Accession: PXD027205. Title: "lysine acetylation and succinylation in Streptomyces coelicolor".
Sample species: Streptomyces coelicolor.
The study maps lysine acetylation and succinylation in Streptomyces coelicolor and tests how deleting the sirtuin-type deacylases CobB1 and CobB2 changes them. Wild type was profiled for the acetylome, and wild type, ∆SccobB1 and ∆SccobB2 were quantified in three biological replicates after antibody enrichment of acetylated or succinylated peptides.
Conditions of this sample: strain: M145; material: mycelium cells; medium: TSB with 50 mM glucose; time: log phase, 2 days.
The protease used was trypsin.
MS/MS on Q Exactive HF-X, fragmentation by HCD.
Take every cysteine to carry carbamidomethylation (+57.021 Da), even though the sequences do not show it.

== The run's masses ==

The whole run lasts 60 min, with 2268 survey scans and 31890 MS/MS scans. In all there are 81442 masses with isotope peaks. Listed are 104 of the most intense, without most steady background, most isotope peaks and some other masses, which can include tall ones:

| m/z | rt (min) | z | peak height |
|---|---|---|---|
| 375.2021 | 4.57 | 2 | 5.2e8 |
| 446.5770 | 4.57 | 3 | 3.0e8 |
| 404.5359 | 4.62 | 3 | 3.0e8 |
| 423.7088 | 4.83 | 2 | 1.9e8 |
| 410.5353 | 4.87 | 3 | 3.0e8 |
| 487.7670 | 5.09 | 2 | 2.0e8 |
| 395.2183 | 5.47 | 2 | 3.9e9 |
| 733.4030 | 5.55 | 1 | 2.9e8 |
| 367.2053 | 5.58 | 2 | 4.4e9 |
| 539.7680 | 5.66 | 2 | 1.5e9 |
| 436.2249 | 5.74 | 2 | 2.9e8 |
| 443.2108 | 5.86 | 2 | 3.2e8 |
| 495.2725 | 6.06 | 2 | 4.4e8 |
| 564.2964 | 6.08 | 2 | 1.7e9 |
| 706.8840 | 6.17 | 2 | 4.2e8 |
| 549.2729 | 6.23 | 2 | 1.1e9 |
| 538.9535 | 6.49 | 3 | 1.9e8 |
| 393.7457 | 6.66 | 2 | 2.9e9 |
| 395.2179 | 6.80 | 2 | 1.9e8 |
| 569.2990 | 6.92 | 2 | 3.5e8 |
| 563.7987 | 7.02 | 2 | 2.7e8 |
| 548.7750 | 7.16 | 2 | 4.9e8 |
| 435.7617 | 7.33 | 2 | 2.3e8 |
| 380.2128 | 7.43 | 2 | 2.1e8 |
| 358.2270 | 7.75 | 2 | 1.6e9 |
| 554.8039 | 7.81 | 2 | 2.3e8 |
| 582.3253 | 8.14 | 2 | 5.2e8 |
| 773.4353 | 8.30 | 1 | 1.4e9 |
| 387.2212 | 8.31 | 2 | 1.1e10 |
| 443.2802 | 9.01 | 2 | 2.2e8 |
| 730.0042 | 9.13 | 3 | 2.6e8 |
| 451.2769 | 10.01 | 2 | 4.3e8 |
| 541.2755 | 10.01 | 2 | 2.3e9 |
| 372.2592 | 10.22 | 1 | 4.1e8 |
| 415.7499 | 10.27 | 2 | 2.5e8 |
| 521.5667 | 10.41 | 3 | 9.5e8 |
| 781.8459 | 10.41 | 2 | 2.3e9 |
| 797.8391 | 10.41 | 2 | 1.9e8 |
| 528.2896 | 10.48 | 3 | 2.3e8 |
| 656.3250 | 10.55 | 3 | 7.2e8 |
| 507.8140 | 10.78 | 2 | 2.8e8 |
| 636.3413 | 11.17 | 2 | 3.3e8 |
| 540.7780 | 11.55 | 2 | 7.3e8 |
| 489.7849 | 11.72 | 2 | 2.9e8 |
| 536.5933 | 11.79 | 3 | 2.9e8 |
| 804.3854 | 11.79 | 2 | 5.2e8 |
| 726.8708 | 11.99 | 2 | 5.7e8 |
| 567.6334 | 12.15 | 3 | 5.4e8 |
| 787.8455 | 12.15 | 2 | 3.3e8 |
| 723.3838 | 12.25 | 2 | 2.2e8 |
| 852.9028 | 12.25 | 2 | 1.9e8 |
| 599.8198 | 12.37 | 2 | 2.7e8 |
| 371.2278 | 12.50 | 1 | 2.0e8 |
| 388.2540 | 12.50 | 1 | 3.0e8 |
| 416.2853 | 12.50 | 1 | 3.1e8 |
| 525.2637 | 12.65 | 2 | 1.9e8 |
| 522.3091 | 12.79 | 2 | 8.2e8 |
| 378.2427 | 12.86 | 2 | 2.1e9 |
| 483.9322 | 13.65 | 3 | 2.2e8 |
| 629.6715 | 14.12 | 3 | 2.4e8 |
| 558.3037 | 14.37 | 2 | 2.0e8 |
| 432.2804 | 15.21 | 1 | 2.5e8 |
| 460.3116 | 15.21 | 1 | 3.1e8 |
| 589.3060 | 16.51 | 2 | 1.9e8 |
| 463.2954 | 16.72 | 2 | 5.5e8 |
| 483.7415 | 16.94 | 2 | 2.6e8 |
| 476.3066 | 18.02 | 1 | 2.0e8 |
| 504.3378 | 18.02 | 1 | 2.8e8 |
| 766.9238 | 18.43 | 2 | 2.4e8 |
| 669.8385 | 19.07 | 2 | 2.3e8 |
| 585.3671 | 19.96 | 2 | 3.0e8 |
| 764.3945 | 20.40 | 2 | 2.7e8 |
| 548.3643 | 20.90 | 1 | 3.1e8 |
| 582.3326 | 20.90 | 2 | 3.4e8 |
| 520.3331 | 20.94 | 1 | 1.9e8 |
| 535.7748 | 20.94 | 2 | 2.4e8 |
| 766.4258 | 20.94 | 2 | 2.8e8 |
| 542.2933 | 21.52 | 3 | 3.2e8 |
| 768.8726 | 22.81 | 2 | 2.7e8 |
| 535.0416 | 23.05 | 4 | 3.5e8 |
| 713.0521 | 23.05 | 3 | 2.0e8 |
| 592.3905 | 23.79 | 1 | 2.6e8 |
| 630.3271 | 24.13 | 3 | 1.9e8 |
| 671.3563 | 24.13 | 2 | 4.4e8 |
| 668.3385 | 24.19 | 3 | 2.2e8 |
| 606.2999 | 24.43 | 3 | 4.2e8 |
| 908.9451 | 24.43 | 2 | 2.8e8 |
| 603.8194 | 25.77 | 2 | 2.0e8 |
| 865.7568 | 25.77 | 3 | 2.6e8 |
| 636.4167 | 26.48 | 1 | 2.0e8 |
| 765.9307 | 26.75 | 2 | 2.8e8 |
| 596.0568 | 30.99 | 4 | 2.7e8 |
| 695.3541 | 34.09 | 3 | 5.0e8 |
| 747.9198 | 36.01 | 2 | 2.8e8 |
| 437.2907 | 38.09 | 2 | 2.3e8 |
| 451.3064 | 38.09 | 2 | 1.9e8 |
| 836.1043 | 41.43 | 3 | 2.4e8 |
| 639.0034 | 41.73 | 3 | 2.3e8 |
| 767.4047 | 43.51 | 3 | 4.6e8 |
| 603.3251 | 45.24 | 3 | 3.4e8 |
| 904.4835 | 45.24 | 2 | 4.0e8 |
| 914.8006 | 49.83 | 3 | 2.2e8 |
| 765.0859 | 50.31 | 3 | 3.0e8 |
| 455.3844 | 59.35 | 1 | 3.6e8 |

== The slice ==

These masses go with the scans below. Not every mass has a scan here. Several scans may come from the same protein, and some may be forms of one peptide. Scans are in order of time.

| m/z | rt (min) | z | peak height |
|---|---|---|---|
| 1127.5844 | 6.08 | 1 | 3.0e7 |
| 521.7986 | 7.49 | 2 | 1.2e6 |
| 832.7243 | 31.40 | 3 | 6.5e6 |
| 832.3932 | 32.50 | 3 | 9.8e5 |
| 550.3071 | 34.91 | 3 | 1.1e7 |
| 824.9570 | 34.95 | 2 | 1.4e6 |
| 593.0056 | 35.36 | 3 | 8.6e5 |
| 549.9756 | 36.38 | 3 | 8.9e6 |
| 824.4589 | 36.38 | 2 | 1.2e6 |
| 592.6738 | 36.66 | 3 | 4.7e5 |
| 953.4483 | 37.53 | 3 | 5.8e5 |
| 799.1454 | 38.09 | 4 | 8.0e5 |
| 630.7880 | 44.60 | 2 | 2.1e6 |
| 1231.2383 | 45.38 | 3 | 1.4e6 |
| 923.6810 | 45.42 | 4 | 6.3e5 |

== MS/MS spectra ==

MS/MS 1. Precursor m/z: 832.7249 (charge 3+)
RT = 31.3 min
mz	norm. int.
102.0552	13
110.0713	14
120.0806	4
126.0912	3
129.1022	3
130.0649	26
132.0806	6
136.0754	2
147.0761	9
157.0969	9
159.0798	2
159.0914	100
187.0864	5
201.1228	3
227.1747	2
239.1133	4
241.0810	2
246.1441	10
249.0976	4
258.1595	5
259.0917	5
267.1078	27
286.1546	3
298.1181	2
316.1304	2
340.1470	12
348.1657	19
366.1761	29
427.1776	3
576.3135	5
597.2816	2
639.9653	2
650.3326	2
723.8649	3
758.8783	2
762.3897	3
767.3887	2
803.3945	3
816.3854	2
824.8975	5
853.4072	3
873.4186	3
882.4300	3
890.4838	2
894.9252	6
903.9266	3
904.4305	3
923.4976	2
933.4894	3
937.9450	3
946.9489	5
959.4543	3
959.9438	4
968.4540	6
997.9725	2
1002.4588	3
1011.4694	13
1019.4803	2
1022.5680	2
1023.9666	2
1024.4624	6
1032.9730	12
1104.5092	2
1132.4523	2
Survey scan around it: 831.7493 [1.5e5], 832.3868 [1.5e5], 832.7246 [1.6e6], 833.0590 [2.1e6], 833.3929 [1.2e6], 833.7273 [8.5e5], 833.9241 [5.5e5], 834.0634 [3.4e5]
Putative peptide: HEVPIWK(carb)HQTFSDGTEEWVGA
Confidence: 0.85
Peak annotations:
147.0761	y2
246.1441	y3
267.1078	b2
366.1761	b3
576.3135	b5
762.3897	b6
933.4894	b7
650.3326	b10^2
723.8649	b11^2
767.3887	b12^2
824.8975	b13^2
853.4072	b14^2
903.9266	b15^2
968.4540	b16^2
1032.9730	b17^2
249.0976	b2-H2O
348.1657	b3-H2O
816.3854	b13-NH3^2
894.9252	b15-H2O^2
959.4543	b16-H2O^2
959.9438	b16-NH3^2
1023.9666	b17-H2O^2
1024.4624	b17-NH3^2
239.1133	a2
129.1022	int VG-CO
157.0969	int VG
241.0810	int EE-H2O
258.1595	int WV-CO
259.0917	int EE
286.1546	int WV
298.1181	int EW-H2O
316.1304	int EW
102.0552	E immonium
110.0713	H immonium
120.0806	F immonium
159.0914	W immonium
904.4305	b15^2 M+1

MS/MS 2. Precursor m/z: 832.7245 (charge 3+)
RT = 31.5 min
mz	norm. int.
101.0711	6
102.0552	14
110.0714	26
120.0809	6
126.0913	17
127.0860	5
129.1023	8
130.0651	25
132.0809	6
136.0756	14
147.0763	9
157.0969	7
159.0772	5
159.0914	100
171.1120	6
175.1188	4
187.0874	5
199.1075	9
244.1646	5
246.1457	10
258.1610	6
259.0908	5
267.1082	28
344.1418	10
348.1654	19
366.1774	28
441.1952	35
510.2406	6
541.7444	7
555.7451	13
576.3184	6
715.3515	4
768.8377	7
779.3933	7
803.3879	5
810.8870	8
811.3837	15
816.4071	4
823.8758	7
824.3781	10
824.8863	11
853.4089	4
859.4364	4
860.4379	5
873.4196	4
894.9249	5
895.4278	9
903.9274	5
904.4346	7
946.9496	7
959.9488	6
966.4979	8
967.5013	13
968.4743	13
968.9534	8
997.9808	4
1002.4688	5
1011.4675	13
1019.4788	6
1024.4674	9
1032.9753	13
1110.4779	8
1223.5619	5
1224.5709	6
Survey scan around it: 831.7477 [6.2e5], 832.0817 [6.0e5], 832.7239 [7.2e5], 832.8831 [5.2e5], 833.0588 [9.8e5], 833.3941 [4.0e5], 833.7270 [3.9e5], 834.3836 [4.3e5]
Putative peptide: HEVPIWK(carb)HQTFSDGTEEWVGA
Confidence: 0.30
Peak annotations:
147.0763	y2
246.1457	y3
267.1082	b2
366.1774	b3
576.3184	b5
824.8863	b13^2
853.4089	b14^2
903.9274	b15^2
1032.9753	b17^2
348.1654	b3-H2O
715.3515	b11-NH3^2
894.9249	b15-H2O^2
895.4278	b15-NH3^2
959.9488	b16-NH3^2
1024.4674	b17-NH3^2
129.1023	int VG-CO
157.0969	int VG
159.0772	int GT
259.0908	int EE
101.0711	Q immonium
102.0552	E immonium
110.0714	H immonium
120.0809	F immonium
159.0914	W immonium
904.4346	b15^2 M+1

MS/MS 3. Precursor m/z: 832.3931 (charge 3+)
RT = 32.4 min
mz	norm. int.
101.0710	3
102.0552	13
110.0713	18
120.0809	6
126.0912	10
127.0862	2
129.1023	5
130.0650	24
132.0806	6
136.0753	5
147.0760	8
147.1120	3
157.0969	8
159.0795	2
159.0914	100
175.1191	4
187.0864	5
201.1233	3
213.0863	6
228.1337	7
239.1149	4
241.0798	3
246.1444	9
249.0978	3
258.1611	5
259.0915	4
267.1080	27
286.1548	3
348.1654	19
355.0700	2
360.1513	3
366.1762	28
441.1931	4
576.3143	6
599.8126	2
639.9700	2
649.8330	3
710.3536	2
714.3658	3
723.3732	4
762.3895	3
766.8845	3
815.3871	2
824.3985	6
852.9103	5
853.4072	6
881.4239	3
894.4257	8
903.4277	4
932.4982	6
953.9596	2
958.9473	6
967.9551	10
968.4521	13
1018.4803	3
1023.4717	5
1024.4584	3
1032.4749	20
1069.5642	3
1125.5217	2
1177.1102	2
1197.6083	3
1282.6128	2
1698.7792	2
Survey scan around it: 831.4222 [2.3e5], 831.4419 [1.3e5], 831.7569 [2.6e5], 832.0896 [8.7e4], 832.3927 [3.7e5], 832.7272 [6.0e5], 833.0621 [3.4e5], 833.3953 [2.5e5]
Compared with scan 1, this peptide measures about 1.00 Da lighter. Shared peaks include scan 1's b2, b3, b5, b6, y2 and y3. Shifted by that mass, divided by the ion's charge: scan 1's b7 to 932.4982, b10^2 to 649.8330, b11^2 to 723.3732, b12^2 to 766.8845, b13^2 to 824.3985.
Putative peptide: HEVPIWK(ac)HQTFSDGTEEWVGA
Confidence: 0.99
Peak annotations:
147.0760	y2
246.1444	y3
267.1080	b2
366.1762	b3
576.3143	b5
762.3895	b6
932.4982	b7
1069.5642	b8
1197.6083	b9
649.8330	b10^2
723.3732	b11^2
766.8845	b12^2
824.3985	b13^2
852.9103	b14^2
903.4277	b15^2
967.9551	b16^2
1032.4749	b17^2
1125.5217	b18^2
228.1337	y3-H2O
249.0978	b2-H2O
348.1654	b3-H2O
714.3658	b11-H2O^2
815.3871	b13-H2O^2
894.4257	b15-H2O^2
958.9473	b16-H2O^2
1023.4717	b17-H2O^2
239.1149	a2
129.1023	int VG-CO
157.0969	int VG
241.0798	int EE-H2O
258.1611	int WV-CO
259.0915	int EE
286.1548	int WV
101.0710	Q immonium
102.0552	E immonium
110.0713	H immonium
120.0809	F immonium
126.0912	K(ac)-NH3 immonium
159.0914	W immonium
853.4072	b14^2 M+1
968.4521	b16^2 M+1

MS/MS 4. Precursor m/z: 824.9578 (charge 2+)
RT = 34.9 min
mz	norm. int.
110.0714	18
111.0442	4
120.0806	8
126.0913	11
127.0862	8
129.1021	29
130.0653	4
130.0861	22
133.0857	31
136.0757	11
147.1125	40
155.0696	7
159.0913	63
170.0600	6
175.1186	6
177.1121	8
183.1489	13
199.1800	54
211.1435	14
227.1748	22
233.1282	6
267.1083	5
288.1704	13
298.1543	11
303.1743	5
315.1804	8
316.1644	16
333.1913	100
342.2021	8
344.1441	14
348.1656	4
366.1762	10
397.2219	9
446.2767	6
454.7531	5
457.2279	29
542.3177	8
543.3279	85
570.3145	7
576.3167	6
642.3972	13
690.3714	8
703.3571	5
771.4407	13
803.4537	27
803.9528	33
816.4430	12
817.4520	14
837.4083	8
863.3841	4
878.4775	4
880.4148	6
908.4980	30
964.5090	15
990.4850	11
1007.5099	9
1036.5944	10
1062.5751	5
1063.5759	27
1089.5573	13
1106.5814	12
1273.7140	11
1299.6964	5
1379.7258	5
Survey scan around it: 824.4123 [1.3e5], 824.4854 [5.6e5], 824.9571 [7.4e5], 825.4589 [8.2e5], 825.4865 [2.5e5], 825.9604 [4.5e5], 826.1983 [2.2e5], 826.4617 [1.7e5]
Putative peptide: LIDDLK(carb)HEVPIWK
Confidence: 0.90
Peak annotations:
147.1125	y1
333.1913	y2
446.2767	y3
543.3279	y4
642.3972	y5
771.4407	y6
908.4980	y7
454.7531	y7^2
227.1748	b2
342.2021	b3
457.2279	b4
570.3145	b5
878.4775	b7
1007.5099	b8
1106.5814	b9
129.1021	y1-H2O
130.0861	y1-NH3
315.1804	y2-H2O
316.1644	y2-NH3
1062.5751	y8-NH3
703.3571	y11-NH3^2
990.4850	b8-NH3
1089.5573	b9-NH3
1299.6964	b11-NH3
199.1800	a2
542.3177	a5
816.4430	precursor-NH3^2
183.1489	int PI-CO
211.1435	int PI
267.1083	int HE
344.1441	int IDD
348.1656	int HEV-H2O
366.1762	int HEV
397.2219	int PIW
110.0714	H immonium
159.0913	W immonium

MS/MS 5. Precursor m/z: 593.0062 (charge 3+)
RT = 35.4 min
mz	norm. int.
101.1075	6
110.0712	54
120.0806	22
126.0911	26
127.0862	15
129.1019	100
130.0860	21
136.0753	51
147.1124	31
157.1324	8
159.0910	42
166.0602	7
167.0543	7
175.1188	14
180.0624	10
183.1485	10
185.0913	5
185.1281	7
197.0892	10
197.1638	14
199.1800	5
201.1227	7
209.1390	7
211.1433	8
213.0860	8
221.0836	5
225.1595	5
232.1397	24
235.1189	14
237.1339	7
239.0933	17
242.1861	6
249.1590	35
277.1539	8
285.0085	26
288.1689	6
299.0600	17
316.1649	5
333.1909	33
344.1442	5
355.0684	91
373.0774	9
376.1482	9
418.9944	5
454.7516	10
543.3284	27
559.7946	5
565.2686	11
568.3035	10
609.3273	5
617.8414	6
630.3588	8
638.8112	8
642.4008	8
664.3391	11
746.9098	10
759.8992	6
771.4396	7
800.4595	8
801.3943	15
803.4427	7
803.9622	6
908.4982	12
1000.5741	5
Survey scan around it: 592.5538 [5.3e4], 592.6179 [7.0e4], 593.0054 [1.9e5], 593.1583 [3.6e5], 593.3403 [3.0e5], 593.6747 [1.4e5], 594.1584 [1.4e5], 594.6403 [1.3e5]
Putative peptide: K(carb)LIDDLKHEVPIWK
Confidence: 0.45
Not ruled out: KLIDDLK(carb)HEVPIWK, 0.40
Same sequence; the site is what is uncertain.
Peak annotations (first sequence):
147.1124	y1
333.1909	y2
543.3284	y4
642.4008	y5
771.4396	y6
908.4982	y7
454.7516	y7^2
746.9098	y12^2
803.4427	y13^2
568.3035	b9^2
617.8414	b10^2
129.1019	y1-H2O
130.0860	y1-NH3
316.1649	y2-NH3
559.7946	b9-NH3^2
609.3273	b10-NH3^2
344.1442	int IDD
101.1075	K immonium
110.0712	H immonium
159.0910	W immonium

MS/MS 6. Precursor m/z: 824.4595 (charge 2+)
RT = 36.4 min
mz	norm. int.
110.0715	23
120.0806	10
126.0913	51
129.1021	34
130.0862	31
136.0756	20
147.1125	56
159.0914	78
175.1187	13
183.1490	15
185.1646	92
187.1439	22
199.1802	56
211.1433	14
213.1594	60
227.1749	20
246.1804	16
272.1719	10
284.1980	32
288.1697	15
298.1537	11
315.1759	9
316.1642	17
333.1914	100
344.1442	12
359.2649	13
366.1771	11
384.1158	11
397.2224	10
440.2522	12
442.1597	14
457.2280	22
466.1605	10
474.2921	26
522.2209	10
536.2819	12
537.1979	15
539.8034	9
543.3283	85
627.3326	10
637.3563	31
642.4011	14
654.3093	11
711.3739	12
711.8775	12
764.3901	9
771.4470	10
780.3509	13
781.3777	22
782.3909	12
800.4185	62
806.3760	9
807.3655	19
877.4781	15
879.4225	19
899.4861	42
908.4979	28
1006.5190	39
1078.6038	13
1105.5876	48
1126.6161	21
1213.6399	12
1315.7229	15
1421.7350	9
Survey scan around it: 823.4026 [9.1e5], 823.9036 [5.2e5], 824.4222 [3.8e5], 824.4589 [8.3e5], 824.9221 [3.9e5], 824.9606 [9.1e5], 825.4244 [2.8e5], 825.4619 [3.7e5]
Against scan 4, the neutral mass is about 1.00 Da lighter. Recurring here: scan 4's b2, b4, y1, y2, y4, y5 and y7. Moved by the same mass: that scan's b7 to 877.4781, b8 to 1006.5190, b9 to 1105.5876.
Putative peptide: LIDDLK(ac)HEVPIWK
Confidence: 0.99
Peak annotations:
147.1125	y1
333.1914	y2
543.3283	y4
642.4011	y5
908.4979	y7
1078.6038	y8
539.8034	y8^2
1421.7350	y11
711.3739	y11^2
227.1749	b2
457.2280	b4
877.4781	b7
1006.5190	b8
1105.5876	b9
1315.7229	b11
129.1021	y1-H2O
130.0862	y1-NH3
316.1642	y2-NH3
199.1802	a2
183.1490	int PI-CO
211.1433	int PI
284.1980	int LK(ac)
344.1442	int IDD
366.1771	int HEV
397.2224	int PIW
536.2819	int DLK(ac)H
110.0715	H immonium
126.0913	K(ac)-NH3 immonium
159.0914	W immonium
711.8775	y11^2 M+1

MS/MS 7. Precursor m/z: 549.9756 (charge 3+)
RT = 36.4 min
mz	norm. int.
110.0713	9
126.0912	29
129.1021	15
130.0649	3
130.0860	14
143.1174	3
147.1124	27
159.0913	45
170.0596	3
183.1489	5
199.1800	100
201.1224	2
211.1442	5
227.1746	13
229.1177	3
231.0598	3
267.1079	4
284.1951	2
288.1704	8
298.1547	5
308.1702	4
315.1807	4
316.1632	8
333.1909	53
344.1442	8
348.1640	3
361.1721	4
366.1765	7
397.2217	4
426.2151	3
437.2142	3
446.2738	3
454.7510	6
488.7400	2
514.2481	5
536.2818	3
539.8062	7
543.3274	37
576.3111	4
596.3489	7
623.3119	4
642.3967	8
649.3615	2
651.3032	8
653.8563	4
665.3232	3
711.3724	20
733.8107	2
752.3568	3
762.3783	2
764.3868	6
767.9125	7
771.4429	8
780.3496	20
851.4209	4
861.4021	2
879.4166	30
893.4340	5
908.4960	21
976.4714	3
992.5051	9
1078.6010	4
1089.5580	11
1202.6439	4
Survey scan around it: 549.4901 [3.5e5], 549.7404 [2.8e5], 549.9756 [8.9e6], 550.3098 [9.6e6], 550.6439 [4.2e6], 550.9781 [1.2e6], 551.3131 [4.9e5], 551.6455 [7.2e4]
Same neutral mass as scan 6, at another charge and at about the same time. Shared peaks include scan 6's y1, y2, y4, y5, y7, y8, y8^2 and y11^2.
Putative peptide: LIDDLK(ac)HEVPIWK
Confidence: 0.99
Peak annotations:
147.1124	y1
333.1909	y2
446.2738	y3
543.3274	y4
642.3967	y5
771.4429	y6
908.4960	y7
454.7510	y7^2
1078.6010	y8
539.8062	y8^2
596.3489	y9^2
653.8563	y10^2
711.3724	y11^2
767.9125	y12^2
227.1746	b2
1202.6439	b10
129.1021	y1-H2O
130.0860	y1-NH3
315.1807	y2-H2O
316.1632	y2-NH3
649.3615	b11-H2O^2
199.1800	a2
183.1489	int PI-CO
201.1224	int ID-CO
211.1442	int PI
229.1177	int ID
231.0598	int DD
267.1079	int HE
284.1951	int LK(ac)
308.1702	int K(ac)H
344.1442	int IDD
348.1640	int HEV-H2O
366.1765	int HEV
397.2217	int PIW
437.2142	int K(ac)HE
514.2481	int DDLK(ac)
536.2818	int DLK(ac)H
110.0713	H immonium
126.0912	K(ac)-NH3 immonium
143.1174	K(ac) immonium
159.0913	W immonium

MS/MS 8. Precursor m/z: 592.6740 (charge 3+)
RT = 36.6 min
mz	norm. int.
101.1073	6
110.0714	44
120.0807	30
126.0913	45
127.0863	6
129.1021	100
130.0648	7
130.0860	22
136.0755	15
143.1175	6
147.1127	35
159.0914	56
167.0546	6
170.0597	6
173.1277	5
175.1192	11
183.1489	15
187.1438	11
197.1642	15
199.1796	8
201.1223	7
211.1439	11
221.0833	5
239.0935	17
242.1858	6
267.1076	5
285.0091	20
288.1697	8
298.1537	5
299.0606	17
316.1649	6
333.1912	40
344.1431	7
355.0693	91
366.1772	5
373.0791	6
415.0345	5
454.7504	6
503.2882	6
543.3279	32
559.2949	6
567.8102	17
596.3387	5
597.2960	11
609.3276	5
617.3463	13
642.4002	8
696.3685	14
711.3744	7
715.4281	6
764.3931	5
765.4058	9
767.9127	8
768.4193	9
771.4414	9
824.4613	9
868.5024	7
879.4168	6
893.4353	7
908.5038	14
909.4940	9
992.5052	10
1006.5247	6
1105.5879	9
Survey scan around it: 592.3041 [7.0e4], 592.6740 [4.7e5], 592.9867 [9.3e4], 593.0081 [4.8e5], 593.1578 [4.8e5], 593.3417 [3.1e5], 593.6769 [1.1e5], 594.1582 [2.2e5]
Compared with scan 7, the neutral mass is about 128.10 Da heavier. The peaks in common include scan 7's y4, y5, y6, y7, y7^2, y9^2, y11^2 and y12^2.
Putative peptide: KLIDDLK(ac)HEVPIWK
Confidence: 0.99
Peak annotations:
147.1127	y1
333.1912	y2
543.3279	y4
642.4002	y5
771.4414	y6
908.5038	y7
454.7504	y7^2
596.3387	y9^2
711.3744	y11^2
767.9127	y12^2
824.4613	y13^2
242.1858	b2
868.5024	b7
503.2882	b8^2
567.8102	b9^2
617.3463	b10^2
129.1021	y1-H2O
130.0860	y1-NH3
316.1649	y2-NH3
559.2949	b9-NH3^2
101.1073	a1
344.1431	int IDD
366.1772	int HEV
110.0714	H immonium
126.0913	K(ac)-NH3 immonium
143.1175	K(ac) immonium
159.0914	W immonium
768.4193	y12^2 M+1

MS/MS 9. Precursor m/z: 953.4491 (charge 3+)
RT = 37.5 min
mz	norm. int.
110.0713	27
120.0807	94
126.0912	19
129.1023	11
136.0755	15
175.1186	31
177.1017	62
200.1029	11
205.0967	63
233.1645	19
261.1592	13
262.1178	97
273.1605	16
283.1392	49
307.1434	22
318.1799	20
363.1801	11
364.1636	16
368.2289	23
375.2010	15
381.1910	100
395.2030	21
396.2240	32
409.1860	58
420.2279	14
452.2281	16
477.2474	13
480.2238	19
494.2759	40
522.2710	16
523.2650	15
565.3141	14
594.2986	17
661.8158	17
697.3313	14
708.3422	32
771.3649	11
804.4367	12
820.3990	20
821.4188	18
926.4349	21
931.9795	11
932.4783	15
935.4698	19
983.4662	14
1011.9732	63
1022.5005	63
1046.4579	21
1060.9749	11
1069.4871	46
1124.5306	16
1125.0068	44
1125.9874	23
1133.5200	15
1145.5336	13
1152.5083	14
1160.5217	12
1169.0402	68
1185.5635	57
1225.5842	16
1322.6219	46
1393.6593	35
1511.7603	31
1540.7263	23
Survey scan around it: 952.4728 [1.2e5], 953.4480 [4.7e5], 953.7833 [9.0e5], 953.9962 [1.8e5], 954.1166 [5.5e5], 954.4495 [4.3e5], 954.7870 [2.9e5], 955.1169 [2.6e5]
Putative peptide: GFGFIAQDGGGPDVFAHYSNINAQGYR
Confidence: 0.99
Peak annotations:
175.1186	y1
395.2030	y3
523.2650	y4
594.2986	y5
708.3422	y6
821.4188	y7
935.4698	y8
1022.5005	y9
1185.5635	y10
1322.6219	y11
661.8158	y11^2
1393.6593	y12
697.3313	y12^2
1540.7263	y13
820.3990	y14^2
926.4349	y16^2
983.4662	y18^2
1011.9732	y19^2
1069.4871	y20^2
1133.5200	y21^2
1169.0402	y22^2
1225.5842	y23^2
205.0967	b2
262.1178	b3
409.1860	b4
522.2710	b5
1060.9749	y20-NH3^2
1125.0068	y21-NH3^2
1160.5217	y22-NH3^2
177.1017	a2
381.1910	a4
494.2759	a5
200.1029	int AQ
233.1645	int FI-CO
261.1592	int FI
318.1799	int GFI
110.0713	H immonium
120.0807	F immonium
136.0755	Y immonium

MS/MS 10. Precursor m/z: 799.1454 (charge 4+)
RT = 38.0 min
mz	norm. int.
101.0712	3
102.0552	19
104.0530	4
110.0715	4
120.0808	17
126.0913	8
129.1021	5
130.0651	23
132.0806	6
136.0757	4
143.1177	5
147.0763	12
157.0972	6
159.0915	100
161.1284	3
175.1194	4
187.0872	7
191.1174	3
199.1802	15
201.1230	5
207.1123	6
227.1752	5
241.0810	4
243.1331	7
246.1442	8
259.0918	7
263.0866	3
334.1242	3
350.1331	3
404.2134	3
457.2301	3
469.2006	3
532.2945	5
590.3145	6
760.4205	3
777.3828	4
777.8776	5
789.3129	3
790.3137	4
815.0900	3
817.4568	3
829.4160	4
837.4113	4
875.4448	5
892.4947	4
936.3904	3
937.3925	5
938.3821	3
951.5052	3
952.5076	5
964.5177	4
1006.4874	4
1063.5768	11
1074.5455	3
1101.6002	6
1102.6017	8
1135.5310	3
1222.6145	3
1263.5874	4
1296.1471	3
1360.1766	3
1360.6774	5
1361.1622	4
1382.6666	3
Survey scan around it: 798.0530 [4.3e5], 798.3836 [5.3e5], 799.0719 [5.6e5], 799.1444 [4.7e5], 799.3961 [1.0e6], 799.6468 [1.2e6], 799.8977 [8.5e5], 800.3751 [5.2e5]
Putative peptide: LIDDLKHEVPIWK(carb)HQTFSDGTEEWVGA
Confidence: 0.30
Peak annotations:
147.0763	y2
246.1442	y3
227.1752	b2
457.2301	b4
964.5177	b8
1063.5768	b9
532.2945	b9^2
1360.1766	y23-H2O^2
817.4568	b7-H2O
199.1802	a2
129.1021	int VG-CO
157.0972	int VG
241.0810	int EE-H2O
259.0918	int EE
350.1331	int FSD
101.0712	Q immonium
102.0552	E immonium
110.0715	H immonium
120.0808	F immonium
159.0915	W immonium
1360.6774	y23-H2O^2 M+1

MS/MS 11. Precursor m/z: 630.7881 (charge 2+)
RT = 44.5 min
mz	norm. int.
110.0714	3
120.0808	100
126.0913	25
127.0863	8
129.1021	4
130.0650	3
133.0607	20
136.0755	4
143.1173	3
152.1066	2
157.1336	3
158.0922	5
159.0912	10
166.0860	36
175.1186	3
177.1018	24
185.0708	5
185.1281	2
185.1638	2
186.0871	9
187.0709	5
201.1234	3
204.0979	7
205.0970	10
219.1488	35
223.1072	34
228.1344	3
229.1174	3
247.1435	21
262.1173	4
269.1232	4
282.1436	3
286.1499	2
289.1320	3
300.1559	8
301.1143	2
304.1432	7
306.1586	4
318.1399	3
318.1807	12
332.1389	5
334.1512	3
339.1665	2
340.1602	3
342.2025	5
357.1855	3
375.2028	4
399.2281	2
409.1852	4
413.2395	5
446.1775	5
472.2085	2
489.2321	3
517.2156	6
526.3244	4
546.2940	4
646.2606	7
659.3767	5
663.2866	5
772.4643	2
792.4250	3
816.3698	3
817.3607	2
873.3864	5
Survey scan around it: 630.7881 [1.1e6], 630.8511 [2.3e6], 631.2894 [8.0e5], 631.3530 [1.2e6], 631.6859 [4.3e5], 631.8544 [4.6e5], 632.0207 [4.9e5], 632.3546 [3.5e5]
Putative peptide: WFNSEK(ac)GFGF
Confidence: 0.40
Peak annotations:
166.0860	y1
223.1072	y2
334.1512	b2
205.0970	y2-H2O
517.2156	b4-H2O
646.2606	b5-H2O
816.3698	b6-H2O
817.3607	b6-NH3
409.1852	b6-NH3^2
873.3864	b7-H2O
306.1586	a2
262.1173	int GFG
375.2028	int K(ac)GF
120.0808	F immonium
126.0913	K(ac)-NH3 immonium
143.1173	K(ac) immonium
159.0912	W immonium

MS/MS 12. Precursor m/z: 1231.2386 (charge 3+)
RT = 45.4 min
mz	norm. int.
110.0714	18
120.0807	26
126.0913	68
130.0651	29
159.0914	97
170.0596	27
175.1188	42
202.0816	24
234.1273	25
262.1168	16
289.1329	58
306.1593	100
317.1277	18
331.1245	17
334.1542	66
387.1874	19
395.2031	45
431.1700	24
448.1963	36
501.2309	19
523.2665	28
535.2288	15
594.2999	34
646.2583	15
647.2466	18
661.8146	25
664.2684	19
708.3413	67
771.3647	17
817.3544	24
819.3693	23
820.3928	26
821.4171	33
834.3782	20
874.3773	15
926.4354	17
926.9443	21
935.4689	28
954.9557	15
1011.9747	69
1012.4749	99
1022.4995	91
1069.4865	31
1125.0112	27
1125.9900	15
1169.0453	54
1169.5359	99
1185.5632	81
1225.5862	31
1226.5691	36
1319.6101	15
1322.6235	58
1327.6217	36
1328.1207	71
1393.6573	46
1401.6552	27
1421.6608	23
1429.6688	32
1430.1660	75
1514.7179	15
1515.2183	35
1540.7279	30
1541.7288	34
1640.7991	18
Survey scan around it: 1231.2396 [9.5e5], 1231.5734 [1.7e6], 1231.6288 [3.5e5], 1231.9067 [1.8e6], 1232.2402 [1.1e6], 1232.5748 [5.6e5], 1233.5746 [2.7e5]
Relative to scan 9, this peptide measures about 833.37 Da heavier. Shared peaks include scan 9's y11, y11^2, y12, y13, y16^2, y19^2, y20^2 and y23^2.
Putative peptide: WFNSEK(ac)GFGFIAQDGGGPDVFAHYSNINAQGYR
Confidence: 0.99
Peak annotations:
175.1188	y1
395.2031	y3
523.2665	y4
594.2999	y5
708.3413	y6
935.4689	y8
1022.4995	y9
1185.5632	y10
1322.6235	y11
661.8146	y11^2
1393.6573	y12
1540.7279	y13
926.4354	y16^2
954.9557	y17^2
1011.9747	y19^2
1069.4865	y20^2
1225.5862	y23^2
1327.6217	y25^2
1429.6688	y27^2
1514.7179	y28^2
334.1542	b2
448.1963	b3
535.2288	b4
664.2684	b5
834.3782	b6
1125.0112	y21-NH3^2
431.1700	b3-NH3
646.2583	b5-H2O
647.2466	b5-NH3
817.3544	b6-NH3
874.3773	b7-NH3
306.1593	a2
202.0816	int NS
262.1168	int FN
331.1245	int NSE
387.1874	int SEK(ac)
501.2309	int NSEK(ac)
110.0714	H immonium
120.0807	F immonium
126.0913	K(ac)-NH3 immonium
159.0914	W immonium
926.9443	y16^2 M+1
1012.4749	y19^2 M+1
1328.1207	y25^2 M+1
1430.1660	y27^2 M+1
1515.2183	y28^2 M+1
1541.7288	y13 M+1

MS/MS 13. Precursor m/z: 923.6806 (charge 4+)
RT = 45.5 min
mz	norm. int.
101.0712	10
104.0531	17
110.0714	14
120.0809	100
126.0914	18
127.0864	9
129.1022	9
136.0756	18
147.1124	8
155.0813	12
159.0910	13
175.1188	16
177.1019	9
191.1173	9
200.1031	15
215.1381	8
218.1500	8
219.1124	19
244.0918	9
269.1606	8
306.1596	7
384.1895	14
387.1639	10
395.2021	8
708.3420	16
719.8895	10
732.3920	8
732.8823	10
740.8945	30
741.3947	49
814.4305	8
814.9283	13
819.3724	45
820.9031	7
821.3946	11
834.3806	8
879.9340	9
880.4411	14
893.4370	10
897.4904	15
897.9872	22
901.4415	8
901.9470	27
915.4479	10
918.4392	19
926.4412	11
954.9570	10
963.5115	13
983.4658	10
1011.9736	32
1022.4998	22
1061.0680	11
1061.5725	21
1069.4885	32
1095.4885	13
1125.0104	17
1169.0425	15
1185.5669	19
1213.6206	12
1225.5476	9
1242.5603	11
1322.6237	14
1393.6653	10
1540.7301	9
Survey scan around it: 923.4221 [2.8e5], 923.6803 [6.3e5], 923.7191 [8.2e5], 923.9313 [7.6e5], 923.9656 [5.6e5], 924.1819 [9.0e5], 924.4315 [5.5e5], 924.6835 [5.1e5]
The same neutral mass as scan 12, in a different charge state and at about the same time. Recurring here: that scan's y10, y11, y12, y13, y16^2, y17^2, y19^2 and y20^2.
Putative peptide: WFNSEK(ac)GFGFIAQDGGGPDVFAHYSNINAQGYR
Confidence: 0.98
Peak annotations:
175.1188	y1
395.2021	y3
708.3420	y6
1022.4998	y9
1185.5669	y10
1322.6237	y11
1393.6653	y12
1540.7301	y13
926.4412	y16^2
954.9570	y17^2
983.4658	y18^2
1011.9736	y19^2
1069.4885	y20^2
1169.0425	y22^2
834.3806	b6
1095.4885	b9
1242.5603	b10
918.4392	y8-NH3
1125.0104	y21-NH3^2
306.1596	a2
127.0864	int GP-CO
155.0813	int GP
191.1173	int FA-CO
200.1031	int AQ
219.1124	int FA
244.0918	int QD
101.0712	Q immonium
110.0714	H immonium
120.0809	F immonium
126.0914	K(ac)-NH3 immonium
136.0756	Y immonium
159.0910	W immonium

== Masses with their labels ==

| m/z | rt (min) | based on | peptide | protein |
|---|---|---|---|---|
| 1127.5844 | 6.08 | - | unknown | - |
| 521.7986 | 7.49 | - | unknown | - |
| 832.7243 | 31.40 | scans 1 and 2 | HEVPIWK(carb)HQTFSDGTEEWVGA | Molybdopterin synthase catalytic subunit 1 (Q9FCI7) |
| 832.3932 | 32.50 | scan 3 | HEVPIWK(ac)HQTFSDGTEEWVGA | Molybdopterin synthase catalytic subunit 1 (Q9FCI7) |
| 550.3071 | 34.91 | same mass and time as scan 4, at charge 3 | LIDDLK(carb)HEVPIWK | Molybdopterin synthase catalytic subunit 1 (Q9FCI7) |
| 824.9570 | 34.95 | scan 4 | LIDDLK(carb)HEVPIWK | Molybdopterin synthase catalytic subunit 1 (Q9FCI7) |
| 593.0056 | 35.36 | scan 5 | K(carb)LIDDLKHEVPIWK (site uncertain) | Molybdopterin synthase catalytic subunit 1 (Q9FCI7) |
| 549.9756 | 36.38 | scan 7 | LIDDLK(ac)HEVPIWK | Molybdopterin synthase catalytic subunit 1 (Q9FCI7) |
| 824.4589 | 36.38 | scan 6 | LIDDLK(ac)HEVPIWK | Molybdopterin synthase catalytic subunit 1 (Q9FCI7) |
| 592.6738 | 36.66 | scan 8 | KLIDDLK(ac)HEVPIWK | Molybdopterin synthase catalytic subunit 1 (Q9FCI7) |
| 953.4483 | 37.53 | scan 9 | GFGFIAQDGGGPDVFAHYSNINAQGYR | scoF |
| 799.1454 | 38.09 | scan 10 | LIDDLKHEVPIWK(carb)HQTFSDGTEEWVGA (only a guess) | Molybdopterin synthase catalytic subunit 1 (Q9FCI7), if the peptide is right |
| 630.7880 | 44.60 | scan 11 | WFNSEK(ac)GFGF (only a guess) | scoF, if the peptide is right |
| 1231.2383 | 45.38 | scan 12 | WFNSEK(ac)GFGFIAQDGGGPDVFAHYSNINAQGYR | scoF |
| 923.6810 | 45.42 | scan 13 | WFNSEK(ac)GFGFIAQDGGGPDVFAHYSNINAQGYR | scoF |

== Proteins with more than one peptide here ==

- Scans 1, 3, 4, 5, 6, 7 and 8: 3 peptides of Molybdopterin synthase catalytic subunit 1 (SCO5201, Q9FCI7). These scans cover residues 125-152 of its 152 residues. Scans 2 and 10 may belong here too.
- Scans 9, 12 and 13: 2 peptides of Cold shock protein ScoF (scoF, P48859). These scans cover residues 8-40 of its 67 residues. Scan 11 may belong here too.